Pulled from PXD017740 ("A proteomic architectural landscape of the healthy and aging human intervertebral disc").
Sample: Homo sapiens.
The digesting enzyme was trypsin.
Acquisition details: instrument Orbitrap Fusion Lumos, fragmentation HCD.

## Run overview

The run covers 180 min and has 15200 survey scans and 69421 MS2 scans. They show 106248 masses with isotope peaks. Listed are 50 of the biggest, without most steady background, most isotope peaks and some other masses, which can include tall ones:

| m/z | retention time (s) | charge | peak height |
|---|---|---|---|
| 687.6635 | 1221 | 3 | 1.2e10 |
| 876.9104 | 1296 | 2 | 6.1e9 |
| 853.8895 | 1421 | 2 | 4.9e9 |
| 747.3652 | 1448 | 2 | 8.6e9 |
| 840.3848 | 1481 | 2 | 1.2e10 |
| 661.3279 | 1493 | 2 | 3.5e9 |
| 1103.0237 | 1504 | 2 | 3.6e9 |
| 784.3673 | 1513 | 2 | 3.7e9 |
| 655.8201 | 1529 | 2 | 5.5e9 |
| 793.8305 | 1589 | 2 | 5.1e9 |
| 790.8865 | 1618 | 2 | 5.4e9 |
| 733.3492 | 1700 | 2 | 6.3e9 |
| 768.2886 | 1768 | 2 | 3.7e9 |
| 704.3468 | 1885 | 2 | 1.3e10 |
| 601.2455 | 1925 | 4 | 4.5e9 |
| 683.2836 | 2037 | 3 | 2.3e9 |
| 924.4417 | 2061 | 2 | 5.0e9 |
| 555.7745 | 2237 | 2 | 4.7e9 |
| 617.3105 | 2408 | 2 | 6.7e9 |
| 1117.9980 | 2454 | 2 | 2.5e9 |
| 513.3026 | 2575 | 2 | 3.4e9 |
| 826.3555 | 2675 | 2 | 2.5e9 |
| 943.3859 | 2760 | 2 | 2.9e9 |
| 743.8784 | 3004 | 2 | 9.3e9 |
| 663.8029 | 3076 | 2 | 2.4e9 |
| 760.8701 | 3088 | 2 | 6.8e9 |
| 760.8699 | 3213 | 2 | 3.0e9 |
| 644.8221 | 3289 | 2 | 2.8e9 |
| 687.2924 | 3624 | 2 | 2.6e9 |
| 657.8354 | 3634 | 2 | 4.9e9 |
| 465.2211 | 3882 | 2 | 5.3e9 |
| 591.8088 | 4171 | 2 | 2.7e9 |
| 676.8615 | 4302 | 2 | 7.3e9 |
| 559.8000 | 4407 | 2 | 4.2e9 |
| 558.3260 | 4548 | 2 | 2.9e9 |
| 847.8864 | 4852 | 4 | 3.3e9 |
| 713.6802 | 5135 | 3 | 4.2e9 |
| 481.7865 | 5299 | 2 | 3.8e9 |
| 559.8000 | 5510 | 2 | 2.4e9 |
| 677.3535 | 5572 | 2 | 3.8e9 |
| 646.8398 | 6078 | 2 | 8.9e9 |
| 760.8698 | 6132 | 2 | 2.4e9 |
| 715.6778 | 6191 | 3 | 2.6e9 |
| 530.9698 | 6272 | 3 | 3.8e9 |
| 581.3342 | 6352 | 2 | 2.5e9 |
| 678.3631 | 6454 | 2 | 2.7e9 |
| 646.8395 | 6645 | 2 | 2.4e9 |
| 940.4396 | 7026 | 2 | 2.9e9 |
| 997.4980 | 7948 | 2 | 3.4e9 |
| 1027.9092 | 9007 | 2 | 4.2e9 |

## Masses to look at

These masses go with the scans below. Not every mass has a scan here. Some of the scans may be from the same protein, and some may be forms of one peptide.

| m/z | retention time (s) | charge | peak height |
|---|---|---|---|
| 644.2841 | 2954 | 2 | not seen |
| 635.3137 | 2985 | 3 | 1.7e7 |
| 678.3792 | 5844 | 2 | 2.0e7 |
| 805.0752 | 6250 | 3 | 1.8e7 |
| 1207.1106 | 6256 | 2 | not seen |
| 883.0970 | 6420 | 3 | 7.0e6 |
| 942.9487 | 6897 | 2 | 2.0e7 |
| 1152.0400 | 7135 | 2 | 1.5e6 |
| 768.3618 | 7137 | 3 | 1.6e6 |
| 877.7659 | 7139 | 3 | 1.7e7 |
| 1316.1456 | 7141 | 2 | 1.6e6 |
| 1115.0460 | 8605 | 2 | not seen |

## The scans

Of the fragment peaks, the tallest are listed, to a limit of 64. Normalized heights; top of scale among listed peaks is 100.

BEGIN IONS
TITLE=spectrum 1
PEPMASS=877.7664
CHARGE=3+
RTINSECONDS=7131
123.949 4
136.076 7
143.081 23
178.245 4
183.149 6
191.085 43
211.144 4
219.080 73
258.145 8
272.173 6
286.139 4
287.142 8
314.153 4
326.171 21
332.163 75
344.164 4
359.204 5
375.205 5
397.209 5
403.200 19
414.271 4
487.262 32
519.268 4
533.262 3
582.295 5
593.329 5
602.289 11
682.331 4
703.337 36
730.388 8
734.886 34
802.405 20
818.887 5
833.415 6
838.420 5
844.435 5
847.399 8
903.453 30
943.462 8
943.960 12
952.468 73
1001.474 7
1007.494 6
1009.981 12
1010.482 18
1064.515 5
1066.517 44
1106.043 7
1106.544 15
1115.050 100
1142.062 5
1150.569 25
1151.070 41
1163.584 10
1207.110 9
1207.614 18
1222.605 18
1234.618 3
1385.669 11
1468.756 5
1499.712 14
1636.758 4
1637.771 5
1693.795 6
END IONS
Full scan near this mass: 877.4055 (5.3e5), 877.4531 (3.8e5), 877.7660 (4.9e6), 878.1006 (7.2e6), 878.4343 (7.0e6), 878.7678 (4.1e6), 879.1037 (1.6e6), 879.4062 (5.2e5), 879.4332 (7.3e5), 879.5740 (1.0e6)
Peak identities: [(136.08, "immonium Y"), (183.15, "PL-CO internal"), (191.09, "a2"), (211.14, "PL internal"), (219.08, "b2"), (272.17, "y2"), (314.15, "b3-H2O"), (326.17, "PLD internal"), (332.16, "b3"), (359.20, "y3"), (375.21, "a4"), (397.21, "APLD internal"), (403.20, "b4"), (487.26, "y4"), (519.27, "PLGHN internal"), (593.33, "PLDPLG internal"), (602.29, "y5"), (682.33, "PLGHNY internal"), (703.34, "y6"), (802.41, "y7"), (818.89, "y14 2+"), (847.40, "y15 2+"), (903.45, "y8"), (943.46, "y17-H2O 2+"), (943.96, "y17-NH3 2+"), (952.47, "y17 2+"), (1001.47, "y18-NH3 2+"), (1009.98, "y18 2+"), (1010.48, "y18 2+ isotope"), (1064.52, "b20-NH3 2+"), (1066.52, "y9"), (1106.04, "y20-H2O 2+"), (1106.54, "y20-NH3 2+"), (1115.05, "y20 2+"), (1142.06, "y21-NH3 2+"), (1150.57, "y21 2+"), (1151.07, "y21 2+ isotope"), (1207.11, "y22 2+"), (1207.61, "y22 2+ isotope"), (1222.61, "y11"), (1385.67, "y12"), (1499.71, "y13"), (1636.76, "y14"), (1637.77, "y14 isotope"), (1693.80, "y15")]
Rank 1: SMLAPLDPLGHNYGVYTVTDQSPR
ID confidence: 99%
Also possible: none close
From: Cartilage intermediate layer protein 2 (CILP2, Q8IUL8)

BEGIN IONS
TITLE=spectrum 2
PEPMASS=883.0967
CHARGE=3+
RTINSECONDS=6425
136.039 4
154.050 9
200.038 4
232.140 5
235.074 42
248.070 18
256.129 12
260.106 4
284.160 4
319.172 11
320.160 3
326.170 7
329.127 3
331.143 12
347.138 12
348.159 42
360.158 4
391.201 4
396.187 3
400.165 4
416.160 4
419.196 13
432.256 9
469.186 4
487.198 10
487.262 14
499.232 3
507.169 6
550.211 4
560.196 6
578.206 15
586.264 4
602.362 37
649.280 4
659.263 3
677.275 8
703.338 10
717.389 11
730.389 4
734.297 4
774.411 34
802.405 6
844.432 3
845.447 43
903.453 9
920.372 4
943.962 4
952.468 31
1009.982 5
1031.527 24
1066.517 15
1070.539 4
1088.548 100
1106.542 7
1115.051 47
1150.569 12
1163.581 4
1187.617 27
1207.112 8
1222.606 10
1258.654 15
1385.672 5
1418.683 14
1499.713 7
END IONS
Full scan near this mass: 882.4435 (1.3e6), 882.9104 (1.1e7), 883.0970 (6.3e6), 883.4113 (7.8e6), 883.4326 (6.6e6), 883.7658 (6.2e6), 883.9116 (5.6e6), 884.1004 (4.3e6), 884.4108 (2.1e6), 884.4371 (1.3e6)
Relative to scan 1, the neutral mass is about 15.99 Da heavier. Shared peaks include that scan's y11, y12, y13, y17 2+, y18 2+, y20 2+, y21 2+ and y22 2+. Moved by the same mass: that scan's b2 to 235.07, b3 to 348.16, b4 to 419.20.
Peak identities: [(235.07, "b2"), (284.16, "b3-CH4SO"), (320.16, "a3"), (326.17, "PLD internal"), (348.16, "b3"), (391.20, "a4"), (419.20, "b4"), (487.26, "y4"), (703.34, "y6"), (802.41, "y7"), (903.45, "y8"), (943.96, "y17-NH3 2+"), (952.47, "y17 2+"), (1009.98, "y18 2+"), (1066.52, "y9"), (1106.54, "y20-NH3 2+"), (1115.05, "y20 2+"), (1150.57, "y21 2+"), (1207.11, "y22 2+"), (1222.61, "y11"), (1385.67, "y12"), (1499.71, "y13")]
Rank 1: SM(+15.99)LAPLDPLGHNYGVYTVTDQSPR
ID confidence: 99%
Also possible: none close
From: Cartilage intermediate layer protein 2 (CILP2, Q8IUL8)

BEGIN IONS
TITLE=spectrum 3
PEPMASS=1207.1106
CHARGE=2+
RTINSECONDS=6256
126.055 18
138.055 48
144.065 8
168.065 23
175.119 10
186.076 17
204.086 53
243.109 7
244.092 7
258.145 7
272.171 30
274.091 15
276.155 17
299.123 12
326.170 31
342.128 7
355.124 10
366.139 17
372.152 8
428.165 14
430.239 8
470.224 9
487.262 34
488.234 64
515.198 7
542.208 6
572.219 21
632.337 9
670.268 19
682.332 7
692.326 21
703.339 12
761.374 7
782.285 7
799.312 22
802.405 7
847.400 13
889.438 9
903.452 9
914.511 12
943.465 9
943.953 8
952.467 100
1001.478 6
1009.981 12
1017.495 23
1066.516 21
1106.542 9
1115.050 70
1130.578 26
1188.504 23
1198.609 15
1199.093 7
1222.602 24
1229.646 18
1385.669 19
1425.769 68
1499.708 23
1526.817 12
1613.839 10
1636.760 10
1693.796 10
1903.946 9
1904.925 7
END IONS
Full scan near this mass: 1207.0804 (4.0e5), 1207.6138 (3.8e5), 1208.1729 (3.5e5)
Against scan 1, the neutral mass is about 218.07 Da lighter. Recurring here: that scan's y12, y13, y14, y15, y15 2+, y17 2+, y18 2+ and y20 2+.
Peak identities: [(175.12, "y1"), (272.17, "y2"), (326.17, "PLD internal"), (487.26, "y4"), (682.33, "PLGHNY internal"), (703.34, "y6"), (802.41, "y7"), (847.40, "y15 2+"), (903.45, "y8"), (914.51, "b9"), (943.47, "y17-H2O 2+"), (943.95, "y17-NH3 2+"), (952.47, "y17 2+"), (1009.98, "y18 2+"), (1066.52, "y9"), (1106.54, "y20-NH3 2+"), (1115.05, "y20 2+"), (1222.60, "y11"), (1385.67, "y12"), (1499.71, "y13"), (1636.76, "y14"), (1693.80, "y15")]
Rank 1: LAPLDPLGHNYGVYTVTDQSPR
ID confidence: 99%
Also possible: none close
From: Cartilage intermediate layer protein 2 (CILP2, Q8IUL8)

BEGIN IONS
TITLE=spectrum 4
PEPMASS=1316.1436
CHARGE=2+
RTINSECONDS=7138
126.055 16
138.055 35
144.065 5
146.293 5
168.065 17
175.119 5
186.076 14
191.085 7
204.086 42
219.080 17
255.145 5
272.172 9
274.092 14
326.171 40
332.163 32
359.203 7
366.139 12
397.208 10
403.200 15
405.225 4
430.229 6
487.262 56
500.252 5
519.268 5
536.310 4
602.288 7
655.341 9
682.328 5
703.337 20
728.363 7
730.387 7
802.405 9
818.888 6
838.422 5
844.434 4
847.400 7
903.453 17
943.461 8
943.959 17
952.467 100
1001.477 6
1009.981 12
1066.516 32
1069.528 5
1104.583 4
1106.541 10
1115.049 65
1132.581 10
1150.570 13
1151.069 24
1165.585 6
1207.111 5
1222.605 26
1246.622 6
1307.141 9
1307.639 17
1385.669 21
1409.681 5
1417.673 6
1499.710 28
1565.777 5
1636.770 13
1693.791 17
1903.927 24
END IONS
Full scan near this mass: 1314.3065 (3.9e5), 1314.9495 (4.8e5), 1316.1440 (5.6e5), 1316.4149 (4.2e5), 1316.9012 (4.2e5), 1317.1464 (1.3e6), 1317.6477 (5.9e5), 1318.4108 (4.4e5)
The same neutral mass as scan 1, in a different charge state and at about the same time. Recurring here: scan 1's y14 2+, y15, y15 2+, y17 2+, y18 2+, y20 2+, y21 2+ and y22 2+.
Peak identities: [(175.12, "y1"), (191.09, "a2"), (219.08, "b2"), (255.15, "y2-NH3"), (272.17, "y2"), (326.17, "PLD internal"), (332.16, "b3"), (359.20, "y3"), (397.21, "APLD internal"), (403.20, "b4"), (405.23, "PLGH internal"), (487.26, "y4"), (500.25, "b5"), (519.27, "PLGHN internal"), (536.31, "PLDPL internal"), (602.29, "y5"), (682.33, "PLGHNY internal"), (703.34, "y6"), (728.36, "b7"), (802.41, "y7"), (818.89, "y14 2+"), (847.40, "y15 2+"), (903.45, "y8"), (943.46, "y17-H2O 2+"), (943.96, "y17-NH3 2+"), (952.47, "y17 2+"), (1001.48, "y18-NH3 2+"), (1009.98, "y18 2+"), (1066.52, "y9"), (1104.58, "a11"), (1106.54, "y20-NH3 2+"), (1115.05, "y20 2+"), (1132.58, "b11"), (1150.57, "y21 2+"), (1151.07, "y21 2+ isotope"), (1165.59, "y10"), (1207.11, "y22 2+"), (1222.61, "y11"), (1246.62, "b12"), (1307.14, "precursor-H2O 2+"), (1307.64, "precursor-NH3 2+"), (1385.67, "y12"), (1409.68, "b13"), (1499.71, "y13"), (1565.78, "b15"), (1636.77, "y14"), (1693.79, "y15"), (1903.93, "y17")]
Rank 1: SMLAPLDPLGHNYGVYTVTDQSPR
ID confidence: 99%
Also possible: none close
From: Cartilage intermediate layer protein 2 (CILP2, Q8IUL8)

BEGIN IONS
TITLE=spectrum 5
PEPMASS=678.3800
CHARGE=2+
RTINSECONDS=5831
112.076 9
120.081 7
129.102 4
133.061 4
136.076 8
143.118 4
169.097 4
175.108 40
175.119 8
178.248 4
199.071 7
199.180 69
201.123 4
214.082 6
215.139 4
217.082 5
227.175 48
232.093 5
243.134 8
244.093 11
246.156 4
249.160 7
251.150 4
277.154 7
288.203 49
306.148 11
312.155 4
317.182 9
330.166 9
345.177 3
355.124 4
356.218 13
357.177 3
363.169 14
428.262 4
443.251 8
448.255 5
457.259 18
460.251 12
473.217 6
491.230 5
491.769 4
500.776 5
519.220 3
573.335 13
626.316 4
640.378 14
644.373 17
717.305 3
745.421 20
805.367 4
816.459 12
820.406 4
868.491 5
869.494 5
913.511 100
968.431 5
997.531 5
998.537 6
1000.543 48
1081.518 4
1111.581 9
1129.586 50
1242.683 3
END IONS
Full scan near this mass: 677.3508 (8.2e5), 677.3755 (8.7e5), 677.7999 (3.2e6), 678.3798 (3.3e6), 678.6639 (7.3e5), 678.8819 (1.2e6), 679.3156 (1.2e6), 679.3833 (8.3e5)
Peak identities: [(169.10, "PA internal"), (175.12, "y1"), (199.07, "ES-H2O internal"), (199.18, "a2"), (215.14, "LE-CO internal"), (217.08, "ES internal"), (227.18, "b2"), (243.13, "LE internal"), (288.20, "y2"), (312.16, "LES-H2O internal"), (330.17, "LES internal"), (356.22, "b3"), (357.18, "SPAT internal"), (443.25, "b4"), (448.26, "y9-H2O 2+"), (457.26, "y9 2+"), (460.25, "y4"), (491.77, "y10-H2O 2+"), (500.78, "y10 2+"), (573.34, "y5"), (644.37, "y6"), (745.42, "y7"), (816.46, "y8"), (913.51, "y9"), (1000.54, "y10"), (1111.58, "y11-H2O"), (1129.59, "y11")]
Rank 1: LLESPATALGDIR
ID confidence: 99%
Also possible: none close
From: Cartilage intermediate layer protein 2 (CILP2, Q8IUL8)

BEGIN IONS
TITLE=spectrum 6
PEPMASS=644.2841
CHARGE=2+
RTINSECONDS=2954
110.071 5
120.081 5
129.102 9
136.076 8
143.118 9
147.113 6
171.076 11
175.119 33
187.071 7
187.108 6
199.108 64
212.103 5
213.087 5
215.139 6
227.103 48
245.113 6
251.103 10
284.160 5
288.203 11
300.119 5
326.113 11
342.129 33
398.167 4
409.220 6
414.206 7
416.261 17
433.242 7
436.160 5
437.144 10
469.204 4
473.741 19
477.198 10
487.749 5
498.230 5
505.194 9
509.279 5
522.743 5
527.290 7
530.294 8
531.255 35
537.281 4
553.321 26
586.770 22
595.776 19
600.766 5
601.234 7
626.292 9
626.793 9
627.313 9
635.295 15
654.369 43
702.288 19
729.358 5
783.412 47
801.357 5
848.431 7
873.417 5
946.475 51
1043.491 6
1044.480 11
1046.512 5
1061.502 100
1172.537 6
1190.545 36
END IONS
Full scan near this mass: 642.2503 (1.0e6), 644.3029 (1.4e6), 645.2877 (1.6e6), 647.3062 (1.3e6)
Peak identities: [(120.08, "immonium F"), (175.12, "y1"), (187.07, "b2"), (326.11, "y2"), (398.17, "b5-H2O"), (436.16, "y3-H2O"), (437.14, "y3-NH3"), (469.20, "b6-H2O"), (601.23, "y4"), (702.29, "y5"), (801.36, "y6")]
Rank 1: ADAGTAVTFQC(+47.98)R
ID confidence: 40%
Also possible: none of these, 60%
From: Cartilage intermediate layer protein 2 (CILP2, Q8IUL8), if the peptide is right

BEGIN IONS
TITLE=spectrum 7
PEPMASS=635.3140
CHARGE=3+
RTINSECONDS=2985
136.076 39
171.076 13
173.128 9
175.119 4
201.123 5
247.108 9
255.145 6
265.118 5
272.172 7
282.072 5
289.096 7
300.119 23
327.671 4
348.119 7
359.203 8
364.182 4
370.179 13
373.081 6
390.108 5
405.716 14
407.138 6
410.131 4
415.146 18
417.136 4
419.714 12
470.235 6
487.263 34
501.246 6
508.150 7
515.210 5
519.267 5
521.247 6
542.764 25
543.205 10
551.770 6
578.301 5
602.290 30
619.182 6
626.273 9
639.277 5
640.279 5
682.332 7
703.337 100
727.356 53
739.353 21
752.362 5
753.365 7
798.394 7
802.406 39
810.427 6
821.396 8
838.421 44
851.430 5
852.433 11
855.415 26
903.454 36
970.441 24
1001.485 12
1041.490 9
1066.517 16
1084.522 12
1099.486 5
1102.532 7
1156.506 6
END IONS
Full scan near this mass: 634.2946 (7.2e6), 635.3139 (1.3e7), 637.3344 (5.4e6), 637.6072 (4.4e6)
Against scan 3, the neutral mass is about 509.29 Da lighter. Shared peaks include scan 3's y1, y2, y4, y6, y7, y8 and y9.
Peak identities: [(136.08, "immonium Y"), (173.13, "TV-CO internal"), (175.12, "y1"), (201.12, "TV internal"), (247.11, "YT-H2O internal"), (255.15, "y2-NH3"), (265.12, "YT internal"), (272.17, "y2"), (359.20, "y3"), (370.18, "b7 2+"), (419.71, "b8 2+"), (470.24, "y4-NH3"), (487.26, "y4"), (501.25, "b9 2+"), (519.27, "b5"), (542.76, "b10-H2O 2+"), (551.77, "b10 2+"), (602.29, "y5"), (682.33, "b6"), (703.34, "y6"), (739.35, "b7"), (802.41, "y7"), (810.43, "a8"), (821.40, "b8-NH3"), (838.42, "b8"), (903.45, "y8"), (1001.49, "b9"), (1066.52, "y9"), (1084.52, "b10-H2O"), (1102.53, "b10")]
Rank 1: PLGHNYGVYTVTDQSPR
ID confidence: 99%
Also possible: none close
From: Cartilage intermediate layer protein 2 (CILP2, Q8IUL8)

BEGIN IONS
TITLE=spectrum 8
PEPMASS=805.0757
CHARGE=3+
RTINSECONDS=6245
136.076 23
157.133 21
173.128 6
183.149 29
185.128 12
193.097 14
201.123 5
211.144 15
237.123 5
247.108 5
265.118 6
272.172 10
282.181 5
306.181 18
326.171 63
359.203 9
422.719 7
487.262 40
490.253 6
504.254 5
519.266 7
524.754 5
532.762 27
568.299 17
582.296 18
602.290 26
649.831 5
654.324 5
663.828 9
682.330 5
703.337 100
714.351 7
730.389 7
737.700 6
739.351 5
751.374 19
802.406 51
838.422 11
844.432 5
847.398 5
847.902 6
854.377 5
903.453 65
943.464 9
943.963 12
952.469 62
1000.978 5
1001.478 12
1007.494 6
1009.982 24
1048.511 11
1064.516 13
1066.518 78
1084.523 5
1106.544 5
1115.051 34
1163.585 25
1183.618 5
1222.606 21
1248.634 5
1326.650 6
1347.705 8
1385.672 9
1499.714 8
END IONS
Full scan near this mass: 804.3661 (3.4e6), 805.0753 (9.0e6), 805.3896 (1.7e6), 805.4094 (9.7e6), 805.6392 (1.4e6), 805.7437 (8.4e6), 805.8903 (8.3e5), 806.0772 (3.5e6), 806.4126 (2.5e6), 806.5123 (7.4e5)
Same neutral mass as scan 3, in a different charge state and at about the same time. Shared peaks include scan 3's y9, y11, y12, y13, y15 2+, y17 2+, y18 2+ and y20 2+.
Peak identities: [(136.08, "immonium Y"), (157.13, "a2"), (173.13, "TV-CO internal"), (183.15, "PL-CO internal"), (185.13, "b2"), (201.12, "TV internal"), (211.14, "PL internal"), (237.12, "YT-CO internal"), (247.11, "YT-H2O internal"), (265.12, "YT internal"), (272.17, "y2"), (282.18, "b3"), (326.17, "PLD internal"), (359.20, "y3"), (487.26, "y4"), (519.27, "PLGHN internal"), (524.75, "y9-H2O 2+"), (602.29, "y5"), (682.33, "PLGHNY internal"), (703.34, "y6"), (802.41, "y7"), (847.40, "y15 2+"), (847.90, "y15 2+ isotope"), (903.45, "y8"), (943.46, "y17-H2O 2+"), (943.96, "y17-NH3 2+"), (952.47, "y17 2+"), (1000.98, "y18-H2O 2+"), (1001.48, "y18-NH3 2+"), (1009.98, "y18 2+"), (1048.51, "y9-H2O"), (1066.52, "y9"), (1106.54, "y20-NH3 2+"), (1115.05, "y20 2+"), (1222.61, "y11"), (1248.63, "b12"), (1347.71, "b13"), (1385.67, "y12"), (1499.71, "y13")]
Rank 1: LAPLDPLGHNYGVYTVTDQSPR
ID confidence: 99%
Also possible: none close
From: Cartilage intermediate layer protein 2 (CILP2, Q8IUL8)

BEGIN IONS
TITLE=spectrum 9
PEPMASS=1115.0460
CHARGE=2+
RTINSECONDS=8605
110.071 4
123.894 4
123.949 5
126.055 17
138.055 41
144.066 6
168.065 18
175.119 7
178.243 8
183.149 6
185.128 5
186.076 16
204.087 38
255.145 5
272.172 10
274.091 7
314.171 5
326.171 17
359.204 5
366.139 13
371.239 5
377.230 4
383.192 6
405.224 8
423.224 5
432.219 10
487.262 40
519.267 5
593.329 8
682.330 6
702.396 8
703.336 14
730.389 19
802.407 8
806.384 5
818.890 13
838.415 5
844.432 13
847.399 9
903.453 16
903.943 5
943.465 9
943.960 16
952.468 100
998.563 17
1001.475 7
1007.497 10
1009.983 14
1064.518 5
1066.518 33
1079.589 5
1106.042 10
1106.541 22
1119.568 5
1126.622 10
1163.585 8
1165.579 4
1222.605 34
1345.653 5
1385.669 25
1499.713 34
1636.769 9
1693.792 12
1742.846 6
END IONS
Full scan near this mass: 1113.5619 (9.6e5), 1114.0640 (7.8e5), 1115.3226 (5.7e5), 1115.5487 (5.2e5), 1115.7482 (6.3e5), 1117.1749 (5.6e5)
Against scan 8, this peptide measures about 184.13 Da lighter. Shared peaks include that scan's y8, y9, y11, y12, y13, y15 2+, y17 2+ and y18 2+. Shifted by that mass: that scan's b12 to 1064.52 (b10 here), b13 to 1163.59 (b11 here).
Peak identities: [(110.07, "immonium H"), (175.12, "y1"), (183.15, "a2"), (255.15, "y2-NH3"), (272.17, "y2"), (326.17, "b3"), (359.20, "y3"), (383.19, "DPLG internal"), (405.22, "PLGH internal"), (423.22, "b4"), (487.26, "y4"), (519.27, "PLGHN internal"), (593.33, "b6"), (682.33, "PLGHNY internal"), (702.40, "a7"), (703.34, "y6"), (730.39, "b7"), (802.41, "y7"), (818.89, "y14 2+"), (844.43, "b8"), (847.40, "y15 2+"), (903.45, "y8"), (903.94, "y16 2+"), (943.47, "y17-H2O 2+"), (943.96, "y17-NH3 2+"), (952.47, "y17 2+"), (1001.48, "y18-NH3 2+"), (1007.50, "b9"), (1009.98, "y18 2+"), (1064.52, "b10"), (1066.52, "y9"), (1106.04, "precursor-H2O 2+"), (1106.54, "precursor-NH3 2+"), (1163.59, "b11"), (1165.58, "y10"), (1222.61, "y11"), (1385.67, "y12"), (1499.71, "y13"), (1636.77, "y14"), (1693.79, "y15"), (1742.85, "b16")]
Rank 1: PLDPLGHNYGVYTVTDQSPR
ID confidence: 99%
Also possible: none close
From: Cartilage intermediate layer protein 2 (CILP2, Q8IUL8)

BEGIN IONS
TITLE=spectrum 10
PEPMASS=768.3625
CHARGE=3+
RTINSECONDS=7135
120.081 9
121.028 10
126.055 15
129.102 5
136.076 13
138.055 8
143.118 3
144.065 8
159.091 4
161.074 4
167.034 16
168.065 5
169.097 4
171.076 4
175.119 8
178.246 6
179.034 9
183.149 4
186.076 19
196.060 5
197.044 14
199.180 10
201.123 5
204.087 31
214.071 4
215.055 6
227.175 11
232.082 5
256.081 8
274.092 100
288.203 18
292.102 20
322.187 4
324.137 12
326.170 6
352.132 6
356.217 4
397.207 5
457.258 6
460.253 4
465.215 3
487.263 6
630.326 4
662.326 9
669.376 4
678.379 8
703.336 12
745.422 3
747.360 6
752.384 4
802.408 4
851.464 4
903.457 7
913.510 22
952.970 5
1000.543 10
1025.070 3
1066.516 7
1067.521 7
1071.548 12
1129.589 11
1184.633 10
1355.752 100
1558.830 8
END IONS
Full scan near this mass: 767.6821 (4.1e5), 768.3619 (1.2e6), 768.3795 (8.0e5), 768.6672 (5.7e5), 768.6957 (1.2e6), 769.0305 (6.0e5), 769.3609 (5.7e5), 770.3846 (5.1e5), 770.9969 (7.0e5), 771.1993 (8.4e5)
Peak identities: [(138.06, "ox HexNAc fragment"), (144.07, "ox HexNAc fragment"), (168.07, "ox HexNAc-2H2O"), (169.10, "PA internal"), (175.12, "y1"), (186.08, "ox HexNAc-H2O"), (199.18, "a2"), (204.09, "ox HexNAc"), (227.18, "b2"), (274.09, "ox NeuAc-H2O"), (288.20, "y2"), (292.10, "ox NeuAc"), (356.22, "b3"), (457.26, "y9 2+"), (460.25, "y4"), (678.38, "Y0 2+"), (745.42, "y7"), (913.51, "y9"), (1000.54, "y10"), (1129.59, "y11"), (1355.75, "Y0"), (1558.83, "Y1")]
Rank 1: LLESPATALGDIR plus O-linked sugar of composition HexNAc1Hex1NeuAc2 (+947.323 Da), site not determined
ID confidence: 90%
Also possible: none close
From: Cartilage intermediate layer protein 2 (CILP2, Q8IUL8)

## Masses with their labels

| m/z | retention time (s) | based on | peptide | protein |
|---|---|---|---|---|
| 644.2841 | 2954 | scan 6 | ADAGTAVTFQC(+47.98)R (only a guess) | CILP2, if the peptide is right |
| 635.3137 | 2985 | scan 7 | PLGHNYGVYTVTDQSPR | CILP2 |
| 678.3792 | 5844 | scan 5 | LLESPATALGDIR | CILP2 |
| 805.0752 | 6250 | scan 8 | LAPLDPLGHNYGVYTVTDQSPR | CILP2 |
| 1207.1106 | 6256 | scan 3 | LAPLDPLGHNYGVYTVTDQSPR | CILP2 |
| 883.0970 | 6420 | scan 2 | SM(+15.99)LAPLDPLGHNYGVYTVTDQSPR | CILP2 |
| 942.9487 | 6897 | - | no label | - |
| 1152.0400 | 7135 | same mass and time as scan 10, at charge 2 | LLESPATALGDIR, carrying O-linked sugar of composition HexNAc1Hex1NeuAc2 (+947.323 Da) at an undetermined site | CILP2 |
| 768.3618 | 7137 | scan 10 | LLESPATALGDIR with O-linked sugar of composition HexNAc1Hex1NeuAc2 (+947.323 Da); the site is not settled | CILP2 |
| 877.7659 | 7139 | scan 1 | SMLAPLDPLGHNYGVYTVTDQSPR | CILP2 |
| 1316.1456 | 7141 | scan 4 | SMLAPLDPLGHNYGVYTVTDQSPR | CILP2 |
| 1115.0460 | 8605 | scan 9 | PLDPLGHNYGVYTVTDQSPR | CILP2 |

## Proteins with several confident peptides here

- Scans 1, 2, 3, 4, 5, 7, 8, 9 and 10: 5 peptides of Cartilage intermediate layer protein 2 (CILP2, Q8IUL8). These scans cover residues 1047-1070 and 1118-1130 of its 1156 residues. Scan 6 may belong here too.